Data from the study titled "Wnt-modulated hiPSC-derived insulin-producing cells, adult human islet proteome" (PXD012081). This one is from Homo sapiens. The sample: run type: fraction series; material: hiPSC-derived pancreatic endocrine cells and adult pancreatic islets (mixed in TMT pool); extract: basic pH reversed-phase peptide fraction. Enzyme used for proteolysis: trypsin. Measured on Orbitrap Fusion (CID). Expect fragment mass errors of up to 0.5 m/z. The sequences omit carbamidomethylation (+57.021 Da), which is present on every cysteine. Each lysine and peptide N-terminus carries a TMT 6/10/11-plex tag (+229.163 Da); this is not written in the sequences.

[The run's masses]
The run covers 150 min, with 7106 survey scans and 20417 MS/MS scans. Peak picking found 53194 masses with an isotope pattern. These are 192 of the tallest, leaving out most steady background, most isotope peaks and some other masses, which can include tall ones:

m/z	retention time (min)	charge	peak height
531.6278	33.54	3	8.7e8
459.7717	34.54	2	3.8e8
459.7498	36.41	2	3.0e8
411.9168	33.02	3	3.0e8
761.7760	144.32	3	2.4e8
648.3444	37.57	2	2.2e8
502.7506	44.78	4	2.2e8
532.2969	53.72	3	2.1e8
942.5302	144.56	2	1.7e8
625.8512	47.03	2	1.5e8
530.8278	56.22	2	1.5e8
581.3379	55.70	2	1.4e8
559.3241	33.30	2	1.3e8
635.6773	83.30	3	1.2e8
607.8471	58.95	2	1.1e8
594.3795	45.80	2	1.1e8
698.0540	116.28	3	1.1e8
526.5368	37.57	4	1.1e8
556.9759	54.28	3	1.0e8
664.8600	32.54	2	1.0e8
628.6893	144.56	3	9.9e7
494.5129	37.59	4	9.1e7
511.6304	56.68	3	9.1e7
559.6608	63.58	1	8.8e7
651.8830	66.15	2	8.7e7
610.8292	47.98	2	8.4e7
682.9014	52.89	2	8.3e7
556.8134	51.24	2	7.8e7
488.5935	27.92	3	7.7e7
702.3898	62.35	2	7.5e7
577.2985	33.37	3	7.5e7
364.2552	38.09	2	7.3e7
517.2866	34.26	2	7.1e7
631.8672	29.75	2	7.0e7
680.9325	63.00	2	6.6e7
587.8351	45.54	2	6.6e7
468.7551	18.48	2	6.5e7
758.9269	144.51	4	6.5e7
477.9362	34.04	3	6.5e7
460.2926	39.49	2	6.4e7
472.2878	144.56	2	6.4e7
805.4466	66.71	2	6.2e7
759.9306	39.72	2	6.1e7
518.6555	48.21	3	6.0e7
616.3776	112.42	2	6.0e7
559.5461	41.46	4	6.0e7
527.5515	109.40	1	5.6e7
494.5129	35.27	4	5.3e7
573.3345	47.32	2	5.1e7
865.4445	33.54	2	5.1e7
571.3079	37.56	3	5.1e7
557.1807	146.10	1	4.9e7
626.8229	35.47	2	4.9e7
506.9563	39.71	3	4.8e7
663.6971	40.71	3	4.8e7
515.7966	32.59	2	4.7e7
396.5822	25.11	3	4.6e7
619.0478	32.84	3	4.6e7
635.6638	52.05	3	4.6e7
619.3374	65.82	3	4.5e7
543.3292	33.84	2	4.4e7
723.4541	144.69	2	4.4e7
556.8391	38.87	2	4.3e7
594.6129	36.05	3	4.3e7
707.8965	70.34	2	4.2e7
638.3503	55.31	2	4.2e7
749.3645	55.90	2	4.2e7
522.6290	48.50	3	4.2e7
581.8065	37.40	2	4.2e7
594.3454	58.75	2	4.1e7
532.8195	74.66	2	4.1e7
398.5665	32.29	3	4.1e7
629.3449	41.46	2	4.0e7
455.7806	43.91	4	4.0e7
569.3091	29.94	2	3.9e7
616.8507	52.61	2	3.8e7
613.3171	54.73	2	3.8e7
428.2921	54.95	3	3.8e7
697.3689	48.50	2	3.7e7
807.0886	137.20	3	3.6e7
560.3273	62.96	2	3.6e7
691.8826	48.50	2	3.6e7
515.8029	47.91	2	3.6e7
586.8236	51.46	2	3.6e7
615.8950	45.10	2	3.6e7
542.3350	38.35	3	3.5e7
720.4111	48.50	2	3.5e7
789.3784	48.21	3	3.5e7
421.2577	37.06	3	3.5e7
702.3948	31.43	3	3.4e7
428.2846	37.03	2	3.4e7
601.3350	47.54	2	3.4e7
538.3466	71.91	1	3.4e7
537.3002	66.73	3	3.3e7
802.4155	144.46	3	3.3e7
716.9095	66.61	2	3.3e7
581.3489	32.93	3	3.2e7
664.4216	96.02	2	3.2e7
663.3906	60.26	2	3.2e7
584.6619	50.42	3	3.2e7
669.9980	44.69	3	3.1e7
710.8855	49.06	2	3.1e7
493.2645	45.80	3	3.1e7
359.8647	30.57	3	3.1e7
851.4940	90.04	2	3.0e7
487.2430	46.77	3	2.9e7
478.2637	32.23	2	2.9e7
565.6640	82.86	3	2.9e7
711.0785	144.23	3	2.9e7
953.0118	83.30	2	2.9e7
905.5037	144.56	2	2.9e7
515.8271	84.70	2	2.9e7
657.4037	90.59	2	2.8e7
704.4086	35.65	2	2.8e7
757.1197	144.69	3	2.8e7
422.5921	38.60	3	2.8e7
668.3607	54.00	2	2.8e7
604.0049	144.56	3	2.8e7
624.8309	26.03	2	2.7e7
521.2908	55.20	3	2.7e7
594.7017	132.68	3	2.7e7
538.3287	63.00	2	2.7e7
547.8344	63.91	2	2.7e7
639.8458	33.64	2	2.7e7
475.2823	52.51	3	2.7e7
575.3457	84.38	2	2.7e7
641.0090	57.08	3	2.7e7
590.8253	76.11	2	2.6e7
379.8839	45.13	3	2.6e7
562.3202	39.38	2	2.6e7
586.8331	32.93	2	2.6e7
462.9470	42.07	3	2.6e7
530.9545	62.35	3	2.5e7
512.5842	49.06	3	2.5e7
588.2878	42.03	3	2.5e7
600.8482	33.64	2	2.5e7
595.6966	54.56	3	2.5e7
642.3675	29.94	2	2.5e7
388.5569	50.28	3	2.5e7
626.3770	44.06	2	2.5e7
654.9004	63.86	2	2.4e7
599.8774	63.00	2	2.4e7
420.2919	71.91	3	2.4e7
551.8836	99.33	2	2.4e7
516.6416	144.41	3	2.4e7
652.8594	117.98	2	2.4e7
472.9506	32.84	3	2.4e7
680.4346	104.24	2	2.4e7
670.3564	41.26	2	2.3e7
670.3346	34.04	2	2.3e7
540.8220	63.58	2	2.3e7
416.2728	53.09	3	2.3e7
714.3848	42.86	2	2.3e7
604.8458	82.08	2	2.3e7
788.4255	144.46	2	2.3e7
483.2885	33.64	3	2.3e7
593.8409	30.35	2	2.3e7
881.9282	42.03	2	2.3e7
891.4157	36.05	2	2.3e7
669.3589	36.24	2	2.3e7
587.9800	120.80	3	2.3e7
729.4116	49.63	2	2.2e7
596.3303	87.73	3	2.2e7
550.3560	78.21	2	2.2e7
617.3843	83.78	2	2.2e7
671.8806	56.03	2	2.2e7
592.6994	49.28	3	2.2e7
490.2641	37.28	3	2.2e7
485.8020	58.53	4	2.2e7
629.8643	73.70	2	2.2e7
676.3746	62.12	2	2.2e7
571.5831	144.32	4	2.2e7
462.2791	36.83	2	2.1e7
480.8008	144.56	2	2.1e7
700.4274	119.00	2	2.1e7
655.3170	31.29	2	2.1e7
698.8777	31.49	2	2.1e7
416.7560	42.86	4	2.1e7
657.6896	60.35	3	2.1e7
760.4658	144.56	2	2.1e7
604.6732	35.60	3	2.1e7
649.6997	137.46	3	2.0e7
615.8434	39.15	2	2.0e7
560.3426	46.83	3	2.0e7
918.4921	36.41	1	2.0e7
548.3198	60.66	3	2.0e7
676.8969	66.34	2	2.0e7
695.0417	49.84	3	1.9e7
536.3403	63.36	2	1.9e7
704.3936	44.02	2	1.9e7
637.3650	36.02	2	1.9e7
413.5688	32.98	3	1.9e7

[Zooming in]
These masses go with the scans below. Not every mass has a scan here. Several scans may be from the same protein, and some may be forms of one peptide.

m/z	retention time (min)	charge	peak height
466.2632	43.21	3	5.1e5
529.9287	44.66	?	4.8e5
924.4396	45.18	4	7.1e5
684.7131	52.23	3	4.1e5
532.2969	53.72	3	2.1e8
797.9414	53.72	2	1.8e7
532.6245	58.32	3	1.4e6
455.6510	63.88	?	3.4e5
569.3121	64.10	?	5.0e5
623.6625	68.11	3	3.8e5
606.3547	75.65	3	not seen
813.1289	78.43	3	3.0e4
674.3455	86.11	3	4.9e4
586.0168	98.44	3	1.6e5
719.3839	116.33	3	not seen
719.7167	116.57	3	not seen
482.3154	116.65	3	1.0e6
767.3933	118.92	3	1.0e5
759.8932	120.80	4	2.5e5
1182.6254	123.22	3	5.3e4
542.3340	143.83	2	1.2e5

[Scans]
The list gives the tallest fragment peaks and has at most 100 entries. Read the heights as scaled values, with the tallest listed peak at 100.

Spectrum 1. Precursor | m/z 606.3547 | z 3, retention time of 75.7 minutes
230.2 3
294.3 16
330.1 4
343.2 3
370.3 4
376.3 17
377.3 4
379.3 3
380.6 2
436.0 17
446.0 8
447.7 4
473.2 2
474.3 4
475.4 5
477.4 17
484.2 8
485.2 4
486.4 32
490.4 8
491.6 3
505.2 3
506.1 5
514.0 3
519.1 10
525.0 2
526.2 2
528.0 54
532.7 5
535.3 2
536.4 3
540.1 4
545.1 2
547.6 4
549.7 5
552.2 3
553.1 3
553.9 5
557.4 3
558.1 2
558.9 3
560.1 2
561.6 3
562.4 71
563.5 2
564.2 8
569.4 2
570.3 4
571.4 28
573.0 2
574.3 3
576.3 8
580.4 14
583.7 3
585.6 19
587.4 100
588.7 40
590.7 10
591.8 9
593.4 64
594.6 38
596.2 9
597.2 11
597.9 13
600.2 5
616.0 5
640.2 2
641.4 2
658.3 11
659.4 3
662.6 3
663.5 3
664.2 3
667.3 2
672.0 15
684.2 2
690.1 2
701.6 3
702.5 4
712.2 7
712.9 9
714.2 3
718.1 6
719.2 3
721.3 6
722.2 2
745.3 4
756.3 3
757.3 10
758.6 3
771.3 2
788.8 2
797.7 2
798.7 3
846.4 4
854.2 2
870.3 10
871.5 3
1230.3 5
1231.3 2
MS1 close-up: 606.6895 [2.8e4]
Ions assigned: y1+ (376.3), y2+ (490.4), y3+ (587.4), y3++ (294.3), y5+ (745.3), y6+ (846.4), y7++ (474.3), b5+ (757.3), b6+ (870.3), b6++ (436.0), b7++ (486.4), b7-H2O++ (477.4), b8-H2O++ (528.0), y9++ or b9++ (580.4), y4+ or b4+ (658.3), b12-H2O++ or b12-NH3++ (712.9), y1+ iso1 (377.3), b6+ iso1 (871.5)
Top candidate: NVQSVITTSAPNK [0.99]
Protein: Integrator complex subunit 2 (INTS2, Q9H0H0)

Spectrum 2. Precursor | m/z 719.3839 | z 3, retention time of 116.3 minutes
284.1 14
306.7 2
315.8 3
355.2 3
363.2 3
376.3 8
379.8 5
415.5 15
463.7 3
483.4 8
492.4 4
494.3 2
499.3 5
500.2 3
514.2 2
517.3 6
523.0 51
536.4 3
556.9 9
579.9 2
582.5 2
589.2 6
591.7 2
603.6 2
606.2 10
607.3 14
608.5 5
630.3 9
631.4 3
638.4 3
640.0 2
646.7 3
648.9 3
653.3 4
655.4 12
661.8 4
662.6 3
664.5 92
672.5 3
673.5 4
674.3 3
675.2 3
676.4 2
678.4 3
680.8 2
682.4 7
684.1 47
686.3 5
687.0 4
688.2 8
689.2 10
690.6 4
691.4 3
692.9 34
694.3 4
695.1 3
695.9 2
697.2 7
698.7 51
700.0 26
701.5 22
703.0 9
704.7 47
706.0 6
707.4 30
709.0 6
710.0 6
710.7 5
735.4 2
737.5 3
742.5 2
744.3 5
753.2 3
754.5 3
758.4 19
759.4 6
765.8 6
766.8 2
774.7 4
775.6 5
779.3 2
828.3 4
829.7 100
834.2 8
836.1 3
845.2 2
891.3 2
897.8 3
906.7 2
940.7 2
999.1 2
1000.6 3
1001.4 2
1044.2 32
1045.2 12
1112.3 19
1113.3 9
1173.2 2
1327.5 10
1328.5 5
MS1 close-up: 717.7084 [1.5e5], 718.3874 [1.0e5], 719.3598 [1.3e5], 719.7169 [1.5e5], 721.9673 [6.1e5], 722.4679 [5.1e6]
Ions assigned: y3+ (363.2), y5+ (606.2), y7+ (834.2), y9+ (1044.2), y9++ (523.0), y12+ (1327.5), y12++ (664.5), y13++ (700.0), b3+ (517.3), b4+ (630.3), b5+ (758.4), b6+ (829.7), b6++ (415.5), b9+ (1112.3), b9++ (556.9), y12-H2O++ (655.4), y11-NH3++ or y11-H2O++ (607.3), b4+ iso1 (631.4), b5+ iso1 (759.4), y9+ iso1 (1045.2), b9+ iso1 (1113.3), y12+ iso1 (1328.5)
Top candidate: SVTIQAPGEPLLDNESTR [0.99]
Protein: Vang-like protein 2 (VANGL2, Q9ULK5)

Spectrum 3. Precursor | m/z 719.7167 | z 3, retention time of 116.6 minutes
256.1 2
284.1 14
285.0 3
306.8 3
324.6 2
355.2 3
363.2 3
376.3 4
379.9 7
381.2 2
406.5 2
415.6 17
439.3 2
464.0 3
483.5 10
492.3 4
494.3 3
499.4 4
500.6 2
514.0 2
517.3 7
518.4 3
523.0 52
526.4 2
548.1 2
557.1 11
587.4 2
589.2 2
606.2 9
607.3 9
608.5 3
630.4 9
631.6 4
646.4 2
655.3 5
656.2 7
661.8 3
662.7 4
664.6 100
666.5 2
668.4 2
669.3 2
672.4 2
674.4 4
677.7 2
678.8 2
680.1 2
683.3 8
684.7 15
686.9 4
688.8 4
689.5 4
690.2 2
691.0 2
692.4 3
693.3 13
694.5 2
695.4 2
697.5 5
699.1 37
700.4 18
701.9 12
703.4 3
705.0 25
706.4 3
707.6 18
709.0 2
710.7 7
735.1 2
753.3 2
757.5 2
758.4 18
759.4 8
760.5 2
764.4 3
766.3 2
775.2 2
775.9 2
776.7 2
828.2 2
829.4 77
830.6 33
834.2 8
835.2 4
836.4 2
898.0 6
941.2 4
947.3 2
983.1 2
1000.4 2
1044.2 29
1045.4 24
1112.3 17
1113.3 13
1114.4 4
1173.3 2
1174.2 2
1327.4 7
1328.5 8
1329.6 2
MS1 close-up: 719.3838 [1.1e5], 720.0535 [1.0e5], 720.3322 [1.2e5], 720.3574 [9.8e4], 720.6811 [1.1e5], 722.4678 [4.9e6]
Ions assigned: y3+ (363.2), y5+ (606.2), y7+ (834.2), y8+ (947.3), y9+ (1044.2), y9++ (523.0), y12+ (1327.4), y12++ (664.6), b3+ (517.3), b4+ (630.4), b5+ (758.4), b6+ (829.4), b9+ (1112.3), b9++ (557.1), b11++ (661.8), b13++ (775.9), b3+ iso1 (518.4), b5+ iso1 (759.4), y7+ iso1 (835.2), y9+ iso1 (1045.4), b9+ iso1 (1113.3)
Top candidate: SVTIQAPGEPLLDNESTR isolated at M+1 [0.45] or SVTIQAPGEPLLDN[+0.9840]ESTR [0.35]
Protein: Vang-like protein 2 (VANGL2, Q9ULK5), if the peptide is right

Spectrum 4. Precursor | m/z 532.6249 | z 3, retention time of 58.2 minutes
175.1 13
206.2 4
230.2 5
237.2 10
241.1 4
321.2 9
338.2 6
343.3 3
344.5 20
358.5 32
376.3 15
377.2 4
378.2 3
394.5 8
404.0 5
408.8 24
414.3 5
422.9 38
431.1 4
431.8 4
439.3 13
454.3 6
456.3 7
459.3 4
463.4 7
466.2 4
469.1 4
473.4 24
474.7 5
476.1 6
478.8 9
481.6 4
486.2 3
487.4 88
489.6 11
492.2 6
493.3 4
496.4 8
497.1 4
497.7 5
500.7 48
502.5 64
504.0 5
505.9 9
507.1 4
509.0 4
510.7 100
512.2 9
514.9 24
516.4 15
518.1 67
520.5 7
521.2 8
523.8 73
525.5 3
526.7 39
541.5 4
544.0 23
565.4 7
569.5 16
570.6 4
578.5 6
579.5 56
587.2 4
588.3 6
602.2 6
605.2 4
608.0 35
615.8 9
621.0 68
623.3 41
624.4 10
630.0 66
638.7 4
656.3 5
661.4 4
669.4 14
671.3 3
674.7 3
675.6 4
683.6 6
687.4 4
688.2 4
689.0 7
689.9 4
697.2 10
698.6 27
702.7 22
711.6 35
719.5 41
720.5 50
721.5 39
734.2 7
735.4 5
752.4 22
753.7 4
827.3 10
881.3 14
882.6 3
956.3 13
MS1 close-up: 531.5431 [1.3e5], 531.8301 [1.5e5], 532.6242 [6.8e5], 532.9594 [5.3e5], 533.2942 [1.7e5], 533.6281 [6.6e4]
Ions assigned: y1+ (175.1), y2+ (338.2), y3+ (439.3), y5+ (623.3), y6+ (752.4), y7+ (881.3), y8++ (505.9), b2+ (473.4), b2++ (237.2), b4++ (358.5), b5++ (422.9), b6++ (487.4), b7++ (544.0), b8++ (579.5), b9++ (630.0), b10++ (711.6), y2-NH3+ (321.2), b9-H2O++ (621.0), p-H2O+++ (526.7), y5+ iso1 (624.4)
Top candidate: SRLEQ[+0.9840]EIATYR [0.99]
Protein: Keratin, type I cytoskeletal 19 (KRT19, P08727) (or a close relative)

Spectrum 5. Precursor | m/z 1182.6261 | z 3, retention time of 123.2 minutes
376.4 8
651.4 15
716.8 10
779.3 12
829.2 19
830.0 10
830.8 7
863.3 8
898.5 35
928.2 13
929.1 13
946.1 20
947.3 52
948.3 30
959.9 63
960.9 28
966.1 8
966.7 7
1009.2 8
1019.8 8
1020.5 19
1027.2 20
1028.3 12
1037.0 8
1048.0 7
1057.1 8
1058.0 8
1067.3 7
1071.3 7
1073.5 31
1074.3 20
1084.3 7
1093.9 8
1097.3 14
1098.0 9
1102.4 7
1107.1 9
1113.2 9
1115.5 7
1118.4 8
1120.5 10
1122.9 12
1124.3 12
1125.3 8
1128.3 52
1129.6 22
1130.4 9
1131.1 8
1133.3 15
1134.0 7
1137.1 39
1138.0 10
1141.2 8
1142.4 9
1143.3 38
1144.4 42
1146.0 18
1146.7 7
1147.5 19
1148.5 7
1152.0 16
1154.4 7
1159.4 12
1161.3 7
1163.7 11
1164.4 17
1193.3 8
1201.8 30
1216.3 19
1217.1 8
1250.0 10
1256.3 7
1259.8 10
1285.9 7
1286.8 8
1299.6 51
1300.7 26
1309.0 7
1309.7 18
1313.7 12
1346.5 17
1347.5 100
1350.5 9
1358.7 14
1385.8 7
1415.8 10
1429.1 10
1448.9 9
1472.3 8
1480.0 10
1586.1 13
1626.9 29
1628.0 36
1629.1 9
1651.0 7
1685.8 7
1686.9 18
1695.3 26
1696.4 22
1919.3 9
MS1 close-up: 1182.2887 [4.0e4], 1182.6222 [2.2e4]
Ions assigned: y4+ (779.3), y6+ (947.3), y8+ (1143.3), y14++ (1057.1), y17++ (1216.3), y18++ (1259.8), y19++ (1309.0), y20++ (1358.7), y22++ (1480.0), b5+ (829.2), b6+ (928.2), b7+ (1027.2), b13++ (959.9), b15++ (1073.5), b17++ (1201.8), b18++ (1250.0), b19++ (1299.6), y14-H2O++ (1048.0), b7-H2O+ (1009.2), b8-NH3+ (1097.3), y15++ or b16++ (1137.1), b5+ iso1 (830.0), y6+ iso1 (948.3), b7+ iso1 (1028.3)
Top candidate: NNEELVVSASCKEPEQEPVPAQFQK isolated at M+1 [0.99]
Protein: Zinc finger protein 512 (ZNF512, Q96ME7)

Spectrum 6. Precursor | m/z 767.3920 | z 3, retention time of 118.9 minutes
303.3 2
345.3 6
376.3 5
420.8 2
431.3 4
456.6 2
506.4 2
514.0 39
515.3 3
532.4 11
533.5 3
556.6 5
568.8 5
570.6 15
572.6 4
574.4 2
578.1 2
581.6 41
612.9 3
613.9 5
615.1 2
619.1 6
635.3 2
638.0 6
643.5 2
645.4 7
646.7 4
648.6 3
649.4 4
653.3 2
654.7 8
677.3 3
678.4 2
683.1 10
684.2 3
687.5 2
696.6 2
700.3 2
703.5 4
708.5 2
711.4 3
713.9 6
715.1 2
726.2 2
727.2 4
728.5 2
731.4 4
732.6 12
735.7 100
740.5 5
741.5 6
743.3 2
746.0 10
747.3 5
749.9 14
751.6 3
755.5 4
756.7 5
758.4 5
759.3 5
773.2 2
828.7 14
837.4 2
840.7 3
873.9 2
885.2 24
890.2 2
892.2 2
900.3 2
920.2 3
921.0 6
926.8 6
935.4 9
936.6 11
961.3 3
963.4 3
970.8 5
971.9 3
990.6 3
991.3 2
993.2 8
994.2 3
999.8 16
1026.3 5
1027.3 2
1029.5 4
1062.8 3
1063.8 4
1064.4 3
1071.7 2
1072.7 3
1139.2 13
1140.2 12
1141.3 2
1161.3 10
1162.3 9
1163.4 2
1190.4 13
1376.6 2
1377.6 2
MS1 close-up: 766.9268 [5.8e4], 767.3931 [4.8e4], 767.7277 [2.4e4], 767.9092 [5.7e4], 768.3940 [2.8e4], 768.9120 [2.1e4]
Ions assigned: y6+ (773.2), y7+ (936.6), y9+ (1064.4), y10+ (1161.3), y10++ (581.6), b3+ (677.3), b6+ (1026.3), b6++ (514.0), b7+ (1139.2), b7++ (570.6), b9++ (654.7), b10++ (683.1), b12++ (828.7), b13++ (885.2), b14++ (935.4), b15++ (999.8), y4+ or y9++ (532.4), b6+ iso1 (1027.3), b7+ iso1 (1140.2), y10+ iso1 (1162.3)
Top candidate: HYFYADLPAGYQITQQR [0.99]
Protein: Glutamyl-tRNA(Gln) amidotransferase subunit B, mitochondrial (GATB, O75879)

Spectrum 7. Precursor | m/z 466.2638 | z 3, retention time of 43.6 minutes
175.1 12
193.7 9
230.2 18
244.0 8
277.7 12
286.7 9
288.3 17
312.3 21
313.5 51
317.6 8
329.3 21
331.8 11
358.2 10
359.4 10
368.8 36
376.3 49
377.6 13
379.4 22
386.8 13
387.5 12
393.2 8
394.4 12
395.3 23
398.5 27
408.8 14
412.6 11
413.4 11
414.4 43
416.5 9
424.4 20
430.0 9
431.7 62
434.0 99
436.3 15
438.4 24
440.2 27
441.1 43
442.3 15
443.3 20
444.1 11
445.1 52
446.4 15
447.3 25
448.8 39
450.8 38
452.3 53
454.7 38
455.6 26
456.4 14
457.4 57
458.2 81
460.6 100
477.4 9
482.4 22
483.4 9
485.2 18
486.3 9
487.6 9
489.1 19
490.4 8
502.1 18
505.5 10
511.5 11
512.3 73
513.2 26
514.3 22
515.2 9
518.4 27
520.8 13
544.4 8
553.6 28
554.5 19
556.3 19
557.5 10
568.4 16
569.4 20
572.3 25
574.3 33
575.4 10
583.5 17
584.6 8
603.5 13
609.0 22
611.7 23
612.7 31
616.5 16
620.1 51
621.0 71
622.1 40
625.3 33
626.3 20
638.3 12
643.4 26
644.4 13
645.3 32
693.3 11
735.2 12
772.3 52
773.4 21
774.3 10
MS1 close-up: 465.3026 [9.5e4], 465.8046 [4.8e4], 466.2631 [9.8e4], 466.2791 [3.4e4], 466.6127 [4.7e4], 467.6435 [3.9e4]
Ions assigned: y1+ (175.1), y2+ (312.3), y3+ (441.1), y4+ (512.3), y5+ (625.3), y5++ (313.5), y7++ (413.4), b1+ (358.2), b3+ (572.3), b4+ (643.4), b5+ (772.3), b5++ (386.8), a3+ (544.4), b6++ or a2+ (443.3), p-H2O+++ (460.6), y4+ iso1 (513.2), b4+ iso1 (644.4), b5+ iso1 (773.4)
Top candidate: QLTAELAEHR [0.99]
Protein: PH and SEC7 domain-containing protein 2 (PSD2, Q9BQI7)

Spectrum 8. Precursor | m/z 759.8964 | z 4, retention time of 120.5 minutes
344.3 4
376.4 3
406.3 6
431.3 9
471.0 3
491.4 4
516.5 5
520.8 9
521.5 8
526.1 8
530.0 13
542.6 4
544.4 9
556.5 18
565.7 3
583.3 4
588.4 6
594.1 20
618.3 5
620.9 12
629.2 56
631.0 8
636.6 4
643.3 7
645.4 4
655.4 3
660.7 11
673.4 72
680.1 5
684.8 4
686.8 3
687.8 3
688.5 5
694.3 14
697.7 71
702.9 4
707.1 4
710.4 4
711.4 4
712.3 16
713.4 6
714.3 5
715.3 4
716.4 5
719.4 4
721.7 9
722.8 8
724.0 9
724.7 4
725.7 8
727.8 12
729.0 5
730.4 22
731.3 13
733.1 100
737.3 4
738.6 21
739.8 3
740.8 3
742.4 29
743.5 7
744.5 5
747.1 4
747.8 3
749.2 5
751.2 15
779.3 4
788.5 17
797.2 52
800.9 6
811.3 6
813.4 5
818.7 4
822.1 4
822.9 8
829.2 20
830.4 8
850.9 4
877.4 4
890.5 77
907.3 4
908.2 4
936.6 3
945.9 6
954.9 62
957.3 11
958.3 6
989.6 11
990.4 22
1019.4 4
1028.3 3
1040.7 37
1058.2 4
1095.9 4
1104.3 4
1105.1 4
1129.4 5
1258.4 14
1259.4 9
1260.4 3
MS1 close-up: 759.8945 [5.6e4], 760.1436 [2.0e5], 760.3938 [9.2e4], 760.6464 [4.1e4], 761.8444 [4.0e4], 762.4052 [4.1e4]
Ions assigned: y5+ (583.3), y11++ (629.2), y12++ (697.7), y13++ (733.1), y14++ (797.2), y17++ (990.4), y18++ (1040.7), b4+ (730.4), b5+ (829.2), b6+ (957.3), b8+ (1129.4), b9+ (1258.4), b4-H2O+ (712.3), b5-H2O+ (811.3), y16++ or b23+++ (954.9), b4-H2O+ iso1 (713.4), b4+ iso1 (731.3), b5+ iso1 (830.4), b6+ iso1 (958.3), b9+ iso1 (1259.4)
Top candidate: SYYSVQTAEWQAHPLYGSRPTLPR [0.99]
Protein: Prenylcysteine oxidase 1-like (PCYOX1L, Q8NBM8)

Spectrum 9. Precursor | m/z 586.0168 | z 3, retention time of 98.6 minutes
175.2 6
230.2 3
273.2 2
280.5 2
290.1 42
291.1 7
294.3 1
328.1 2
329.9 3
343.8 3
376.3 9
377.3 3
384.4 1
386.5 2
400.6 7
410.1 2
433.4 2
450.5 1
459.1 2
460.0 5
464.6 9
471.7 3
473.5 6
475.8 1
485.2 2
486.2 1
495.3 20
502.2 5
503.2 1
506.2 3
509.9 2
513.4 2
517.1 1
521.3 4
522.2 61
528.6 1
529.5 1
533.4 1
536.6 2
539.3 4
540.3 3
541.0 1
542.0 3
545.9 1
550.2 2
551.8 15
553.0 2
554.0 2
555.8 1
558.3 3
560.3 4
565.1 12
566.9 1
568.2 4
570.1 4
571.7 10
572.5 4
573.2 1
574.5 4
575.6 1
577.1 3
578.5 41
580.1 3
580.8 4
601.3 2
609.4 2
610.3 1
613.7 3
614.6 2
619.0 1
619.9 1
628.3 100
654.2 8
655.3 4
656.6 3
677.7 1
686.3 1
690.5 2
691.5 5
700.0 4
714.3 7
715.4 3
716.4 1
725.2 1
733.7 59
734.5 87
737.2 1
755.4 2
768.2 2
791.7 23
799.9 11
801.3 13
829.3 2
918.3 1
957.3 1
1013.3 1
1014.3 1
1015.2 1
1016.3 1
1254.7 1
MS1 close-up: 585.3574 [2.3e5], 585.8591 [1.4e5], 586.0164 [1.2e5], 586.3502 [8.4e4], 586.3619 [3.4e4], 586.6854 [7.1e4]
Ions assigned: y1+ (175.2), y2+ (290.1), y4+ (502.2), y6+ (714.3), b2++ (343.8), b4++ (464.6), b5++ (522.2), b6++ (578.5), b7++ (628.3), b9++ (733.7), b10++ (791.7), y4-NH3+ (485.2), y4+ iso1 (503.2), y6+ iso1 (715.4)
Top candidate: KVLQDLVPDDR [0.99]
Protein: Zinc finger protein 512 (ZNF512, Q96ME7)

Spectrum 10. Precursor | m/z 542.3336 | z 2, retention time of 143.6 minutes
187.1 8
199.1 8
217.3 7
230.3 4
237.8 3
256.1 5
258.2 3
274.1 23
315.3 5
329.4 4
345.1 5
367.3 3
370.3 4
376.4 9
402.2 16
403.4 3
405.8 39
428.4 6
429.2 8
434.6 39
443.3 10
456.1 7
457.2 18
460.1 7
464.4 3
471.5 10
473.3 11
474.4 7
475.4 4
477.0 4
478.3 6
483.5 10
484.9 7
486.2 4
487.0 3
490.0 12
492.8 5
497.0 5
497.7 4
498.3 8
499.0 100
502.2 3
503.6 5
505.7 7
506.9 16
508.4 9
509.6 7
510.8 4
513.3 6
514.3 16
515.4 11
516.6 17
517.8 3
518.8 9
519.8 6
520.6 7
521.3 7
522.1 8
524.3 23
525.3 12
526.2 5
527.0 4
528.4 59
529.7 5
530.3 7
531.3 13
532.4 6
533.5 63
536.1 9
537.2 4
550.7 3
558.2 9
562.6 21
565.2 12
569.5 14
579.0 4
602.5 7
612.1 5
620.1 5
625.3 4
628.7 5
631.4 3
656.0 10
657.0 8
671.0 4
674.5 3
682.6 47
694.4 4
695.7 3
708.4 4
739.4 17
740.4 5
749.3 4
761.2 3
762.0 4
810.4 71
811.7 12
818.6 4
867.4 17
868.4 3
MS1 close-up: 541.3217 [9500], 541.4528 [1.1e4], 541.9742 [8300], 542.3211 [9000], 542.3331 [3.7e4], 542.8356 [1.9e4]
Ions assigned: no assignments
Top candidate: not identified

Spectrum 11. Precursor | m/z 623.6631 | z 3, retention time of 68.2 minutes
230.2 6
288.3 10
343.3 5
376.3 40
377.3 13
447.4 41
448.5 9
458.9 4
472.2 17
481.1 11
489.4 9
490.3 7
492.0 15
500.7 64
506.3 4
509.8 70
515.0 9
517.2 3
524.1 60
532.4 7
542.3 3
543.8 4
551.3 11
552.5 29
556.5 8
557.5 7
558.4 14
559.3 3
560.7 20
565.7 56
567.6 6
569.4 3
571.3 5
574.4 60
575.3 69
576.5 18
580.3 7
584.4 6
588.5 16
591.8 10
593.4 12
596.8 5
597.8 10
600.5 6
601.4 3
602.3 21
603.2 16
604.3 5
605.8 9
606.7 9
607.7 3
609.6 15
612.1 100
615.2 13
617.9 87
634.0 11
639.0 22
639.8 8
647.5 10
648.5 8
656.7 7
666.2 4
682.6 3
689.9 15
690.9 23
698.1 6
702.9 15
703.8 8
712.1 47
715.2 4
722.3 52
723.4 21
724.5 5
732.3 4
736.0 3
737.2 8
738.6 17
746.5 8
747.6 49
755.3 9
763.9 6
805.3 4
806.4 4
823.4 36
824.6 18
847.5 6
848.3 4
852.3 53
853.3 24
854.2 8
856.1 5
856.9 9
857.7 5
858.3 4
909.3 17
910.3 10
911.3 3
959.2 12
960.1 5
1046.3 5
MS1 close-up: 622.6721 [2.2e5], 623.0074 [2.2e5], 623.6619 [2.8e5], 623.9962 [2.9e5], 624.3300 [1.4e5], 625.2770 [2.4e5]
Ions assigned: y1+ (376.3), y2+ (447.4), y3+ (575.3), y3++ (288.3), y4+ (722.3), y5+ (823.4), y6++ (481.1), y9++ (602.3), y11++ (763.9), b1+ (343.3), b2+ (506.3), b3+ (666.2), b4+ (737.2), b5+ (852.3), b6+ (909.3), b7+ (1046.3), b7++ (524.1), b8++ (574.4), b10++ (712.1), b11++ (747.6), b9-H2O++ (639.0), b10-H2O++ (702.9), y7++ or y11+++ (509.8), p-H2O+++ (617.9), y1+ iso1 (377.3), y2+ iso1 (448.5), y3+ iso1 (576.5), y4+ iso1 (723.4), y5+ iso1 (824.6), b5+ iso1 (853.3), b6+ iso1 (910.3)
Top candidate: LYCAN[+0.9840]GHTFQAK [0.98]
Protein: Protein kinase C iota type (PRKCI, P41743)

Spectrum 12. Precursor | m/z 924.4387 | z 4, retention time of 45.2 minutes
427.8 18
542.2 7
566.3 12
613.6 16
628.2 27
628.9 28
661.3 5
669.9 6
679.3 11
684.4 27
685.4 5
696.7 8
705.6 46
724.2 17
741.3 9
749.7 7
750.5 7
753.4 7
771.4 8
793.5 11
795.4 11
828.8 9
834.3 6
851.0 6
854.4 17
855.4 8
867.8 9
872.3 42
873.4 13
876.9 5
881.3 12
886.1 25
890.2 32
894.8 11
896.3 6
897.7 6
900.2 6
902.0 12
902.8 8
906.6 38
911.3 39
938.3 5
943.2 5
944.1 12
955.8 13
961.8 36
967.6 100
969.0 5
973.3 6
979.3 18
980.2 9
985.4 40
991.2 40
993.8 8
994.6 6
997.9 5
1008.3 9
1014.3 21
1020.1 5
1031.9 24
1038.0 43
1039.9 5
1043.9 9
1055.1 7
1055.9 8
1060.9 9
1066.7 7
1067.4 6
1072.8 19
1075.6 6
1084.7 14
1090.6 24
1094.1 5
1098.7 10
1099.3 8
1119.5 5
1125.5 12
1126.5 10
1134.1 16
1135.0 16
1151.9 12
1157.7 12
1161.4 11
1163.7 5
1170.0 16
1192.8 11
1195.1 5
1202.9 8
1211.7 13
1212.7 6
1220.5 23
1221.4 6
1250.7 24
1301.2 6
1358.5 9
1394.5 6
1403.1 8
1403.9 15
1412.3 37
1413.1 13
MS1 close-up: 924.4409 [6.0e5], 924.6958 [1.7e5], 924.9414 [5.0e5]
Ions assigned: y6+ (566.3), y8+ (724.2), y9+ (795.4), y21++ (997.9), y25++ (1170.0), y26++ (1220.5), y30++ (1412.3), b3+ (542.2), b5+ (684.4), b6+ (771.4), b7+ (872.3), b24++ (1250.7), b25++ (1301.2), b26++ (1358.5), b6-H2O+ (753.4), b7-H2O+ (854.4), b5+ iso1 (685.4), b7-H2O+ iso1 (855.4), b7+ iso1 (873.4)
Top candidate: IQAAASTPTNATAASDANTGDRGQTNNAASASASNST [0.99]
Protein: Glycogen synthase kinase-3 beta (GSK3B, P49841)

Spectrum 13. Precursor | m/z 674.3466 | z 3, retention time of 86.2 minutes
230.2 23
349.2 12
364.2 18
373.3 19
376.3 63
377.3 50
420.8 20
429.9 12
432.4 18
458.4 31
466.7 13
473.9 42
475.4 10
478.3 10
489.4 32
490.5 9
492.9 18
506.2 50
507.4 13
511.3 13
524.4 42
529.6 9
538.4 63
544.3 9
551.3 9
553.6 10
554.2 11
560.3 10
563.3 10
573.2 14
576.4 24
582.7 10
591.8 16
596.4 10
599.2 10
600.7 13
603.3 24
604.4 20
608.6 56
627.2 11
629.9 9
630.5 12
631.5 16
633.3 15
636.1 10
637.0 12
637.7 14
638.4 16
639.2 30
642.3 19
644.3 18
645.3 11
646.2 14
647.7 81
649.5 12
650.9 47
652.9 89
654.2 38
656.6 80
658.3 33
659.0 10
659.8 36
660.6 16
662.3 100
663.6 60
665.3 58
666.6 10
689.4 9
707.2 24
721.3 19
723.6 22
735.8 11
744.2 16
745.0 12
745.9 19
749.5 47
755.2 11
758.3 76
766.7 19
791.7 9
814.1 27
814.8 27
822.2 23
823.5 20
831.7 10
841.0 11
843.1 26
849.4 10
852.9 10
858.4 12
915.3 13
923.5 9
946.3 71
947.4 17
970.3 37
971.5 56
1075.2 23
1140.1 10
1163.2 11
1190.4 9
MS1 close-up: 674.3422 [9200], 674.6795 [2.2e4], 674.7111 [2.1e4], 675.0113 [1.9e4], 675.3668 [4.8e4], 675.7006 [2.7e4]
Ions assigned: y5+ (551.3), y6+ (608.6), y7+ (721.3), y8+ (849.4), y9+ (946.3), y9++ (473.9), b3+ (511.3), b4+ (658.3), b5++ (373.3), b6+ (858.4), b6++ (429.9), b7++ (458.4), b8++ (538.4), b10++ (650.9), b11++ (707.2), b12++ (735.8), b14++ (852.9), y9+ iso1 (947.4)
Top candidate: GSHFSLGCPQLGYAAAR [0.99]
Protein: Sphingosine kinase 2 (SPHK2, Q9NRA0)

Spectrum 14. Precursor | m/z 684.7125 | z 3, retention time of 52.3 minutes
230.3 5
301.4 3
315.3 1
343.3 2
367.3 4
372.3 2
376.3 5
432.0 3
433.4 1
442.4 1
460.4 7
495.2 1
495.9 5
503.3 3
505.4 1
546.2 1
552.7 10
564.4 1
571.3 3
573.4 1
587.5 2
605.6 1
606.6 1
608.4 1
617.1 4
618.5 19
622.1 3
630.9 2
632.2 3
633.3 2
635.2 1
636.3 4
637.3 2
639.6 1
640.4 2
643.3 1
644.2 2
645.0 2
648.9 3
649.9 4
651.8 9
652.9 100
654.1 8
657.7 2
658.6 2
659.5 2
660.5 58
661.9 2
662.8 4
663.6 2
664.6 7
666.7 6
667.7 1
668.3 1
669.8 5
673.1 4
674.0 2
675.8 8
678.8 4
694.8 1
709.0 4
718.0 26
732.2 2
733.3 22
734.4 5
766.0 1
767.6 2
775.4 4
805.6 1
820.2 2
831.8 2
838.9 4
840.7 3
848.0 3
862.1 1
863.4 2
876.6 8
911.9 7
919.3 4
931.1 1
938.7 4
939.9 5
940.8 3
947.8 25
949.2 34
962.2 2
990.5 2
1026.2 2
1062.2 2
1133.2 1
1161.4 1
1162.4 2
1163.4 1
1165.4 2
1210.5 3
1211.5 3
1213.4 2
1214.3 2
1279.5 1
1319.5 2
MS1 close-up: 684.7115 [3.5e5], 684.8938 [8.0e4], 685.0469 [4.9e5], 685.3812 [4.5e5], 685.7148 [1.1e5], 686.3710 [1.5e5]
Ions assigned: y1+ (376.3), y6++ (552.7), y7++ (617.1), y9++ (718.0), y10++ (775.4), y12++ (876.6), b2+ (372.3), b3+ (503.3), b4+ (618.5), b7+ (949.2), b12++ (838.9), y8++ or b11++ (660.5), b5+ or y2+ (733.3)
Top candidate: AAMDN[+0.9840]SEIAGEKK [0.95]
Protein: MICOS complex subunit MIC60 (IMMT, Q16891)

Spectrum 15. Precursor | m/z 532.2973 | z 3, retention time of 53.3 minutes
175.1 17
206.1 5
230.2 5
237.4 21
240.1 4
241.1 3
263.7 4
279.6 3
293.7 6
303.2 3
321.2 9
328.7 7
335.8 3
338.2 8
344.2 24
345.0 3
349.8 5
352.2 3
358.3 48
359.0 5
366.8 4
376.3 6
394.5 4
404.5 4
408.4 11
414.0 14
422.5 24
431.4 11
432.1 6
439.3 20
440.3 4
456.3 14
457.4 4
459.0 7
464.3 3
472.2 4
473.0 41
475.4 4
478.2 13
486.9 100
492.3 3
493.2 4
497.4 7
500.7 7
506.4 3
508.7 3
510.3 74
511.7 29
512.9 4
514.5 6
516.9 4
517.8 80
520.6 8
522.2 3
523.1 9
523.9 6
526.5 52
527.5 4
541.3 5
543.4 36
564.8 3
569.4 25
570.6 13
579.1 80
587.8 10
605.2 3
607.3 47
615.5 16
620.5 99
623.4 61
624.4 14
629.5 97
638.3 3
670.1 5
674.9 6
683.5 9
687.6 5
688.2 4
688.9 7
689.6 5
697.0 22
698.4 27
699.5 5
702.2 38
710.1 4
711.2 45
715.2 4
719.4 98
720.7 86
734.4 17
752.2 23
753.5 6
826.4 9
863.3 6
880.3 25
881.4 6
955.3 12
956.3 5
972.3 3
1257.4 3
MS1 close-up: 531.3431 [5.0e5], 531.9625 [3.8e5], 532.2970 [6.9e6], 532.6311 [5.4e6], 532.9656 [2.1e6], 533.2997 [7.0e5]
Relative to scan 4, this peptide measures about 0.98 Da lighter. Recurring here: that scan's b6++, b8++, b9++, b10++, y1+, y3+, y5+ and y6+.
Ions assigned: y1+ (175.1), y3+ (439.3), y4+ (510.3), y5+ (623.4), y6+ (752.2), y7+ (880.3), b2+ (473.0), b2++ (237.4), b4+ (715.2), b4++ (358.3), b5++ (422.5), b6+ (972.3), b6++ (486.9), b7++ (543.4), b8++ (579.1), b9++ (629.5), b10++ (711.2), b2-NH3+ (456.3), b4-NH3+ (698.4), b5-NH3+ (826.4), b9-H2O++ (620.5), b6-NH3++ or b6-H2O++ (478.2), p-H2O+++ (526.5), y3+ iso1 (440.3), b2-NH3+ iso1 (457.4), y5+ iso1 (624.4), b4-NH3+ iso1 (699.5), y7+ iso1 (881.4)
Top candidate: SRLEQEIATYR [0.99]
Protein: Keratin, type I cytoskeletal 19 (KRT19, P08727) (or a close relative)

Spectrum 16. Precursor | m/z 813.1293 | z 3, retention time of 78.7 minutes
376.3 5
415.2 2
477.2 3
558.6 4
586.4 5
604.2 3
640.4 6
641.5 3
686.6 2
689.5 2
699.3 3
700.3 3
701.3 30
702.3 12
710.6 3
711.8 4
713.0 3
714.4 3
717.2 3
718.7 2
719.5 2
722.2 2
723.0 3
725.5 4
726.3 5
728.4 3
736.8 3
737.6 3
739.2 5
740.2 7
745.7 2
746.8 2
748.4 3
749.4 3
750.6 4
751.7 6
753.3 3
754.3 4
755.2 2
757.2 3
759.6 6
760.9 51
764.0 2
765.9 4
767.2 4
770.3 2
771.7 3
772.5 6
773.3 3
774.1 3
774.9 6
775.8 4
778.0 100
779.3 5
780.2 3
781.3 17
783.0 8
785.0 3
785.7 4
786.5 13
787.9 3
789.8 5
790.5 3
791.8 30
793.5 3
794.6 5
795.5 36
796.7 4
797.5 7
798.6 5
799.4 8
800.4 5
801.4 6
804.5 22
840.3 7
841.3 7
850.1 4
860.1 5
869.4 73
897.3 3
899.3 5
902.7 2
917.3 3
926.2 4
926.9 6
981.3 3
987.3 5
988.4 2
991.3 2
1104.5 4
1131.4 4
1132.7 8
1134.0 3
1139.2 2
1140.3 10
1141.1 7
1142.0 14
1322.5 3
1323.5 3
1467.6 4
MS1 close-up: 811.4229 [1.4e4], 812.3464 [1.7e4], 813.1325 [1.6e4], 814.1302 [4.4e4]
Ions assigned: y1+ (376.3), y2+ (477.2), y3+ (640.4), y11++ (869.4), b4+ (586.4), b5+ (701.3), y3+ iso1 (641.5), b5+ iso1 (702.3)
Top candidate: AGVEN[+0.9840]GKPTHFTVYTK [0.90]
Protein: Filamin-B (FLNB, O75369)

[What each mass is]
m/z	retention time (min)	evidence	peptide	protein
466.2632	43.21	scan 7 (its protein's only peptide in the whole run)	QLTAELAEHR	PSD2 (rests on one peptide)
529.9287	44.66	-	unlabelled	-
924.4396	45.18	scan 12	IQAAASTPTNATAASDANTGDRGQTNNAASASASNST	GSK3B
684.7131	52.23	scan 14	AAMDN[+0.9840]SEIAGEKK	IMMT
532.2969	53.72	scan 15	SRLEQEIATYR	KRT19 (or a close relative)
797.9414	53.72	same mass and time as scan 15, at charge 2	SRLEQEIATYR	KRT19 (or a close relative)
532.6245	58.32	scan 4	SRLEQ[+0.9840]EIATYR	KRT19 (or a close relative)
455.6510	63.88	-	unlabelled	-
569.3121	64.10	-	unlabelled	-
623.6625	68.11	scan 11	LYCAN[+0.9840]GHTFQAK	PRKCI
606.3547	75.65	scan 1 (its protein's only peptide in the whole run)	NVQSVITTSAPNK	INTS2 (rests on one peptide)
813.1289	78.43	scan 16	AGVEN[+0.9840]GKPTHFTVYTK	FLNB
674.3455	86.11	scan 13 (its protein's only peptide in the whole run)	GSHFSLGCPQLGYAAAR	SPHK2 (rests on one peptide)
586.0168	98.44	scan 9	KVLQDLVPDDR	ZNF512
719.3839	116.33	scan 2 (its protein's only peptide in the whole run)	SVTIQAPGEPLLDNESTR	VANGL2 (rests on one peptide)
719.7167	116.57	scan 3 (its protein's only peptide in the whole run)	SVTIQAPGEPLLDNESTR isolated at M+1 (only a guess)	VANGL2, if the peptide is right (rests on one peptide)
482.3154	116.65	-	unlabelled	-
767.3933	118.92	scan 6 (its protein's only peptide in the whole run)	HYFYADLPAGYQITQQR	GATB (rests on one peptide)
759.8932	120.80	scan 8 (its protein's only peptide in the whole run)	SYYSVQTAEWQAHPLYGSRPTLPR	PCYOX1L (rests on one peptide)
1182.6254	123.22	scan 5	NNEELVVSASCKEPEQEPVPAQFQK isolated at M+1	ZNF512
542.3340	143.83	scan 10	unlabelled	-

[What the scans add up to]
- Scans 5 and 9: 2 peptides of Zinc finger protein 512 (ZNF512, Q96ME7). These scans cover residues 366-376 and 530-554 of its 567 residues.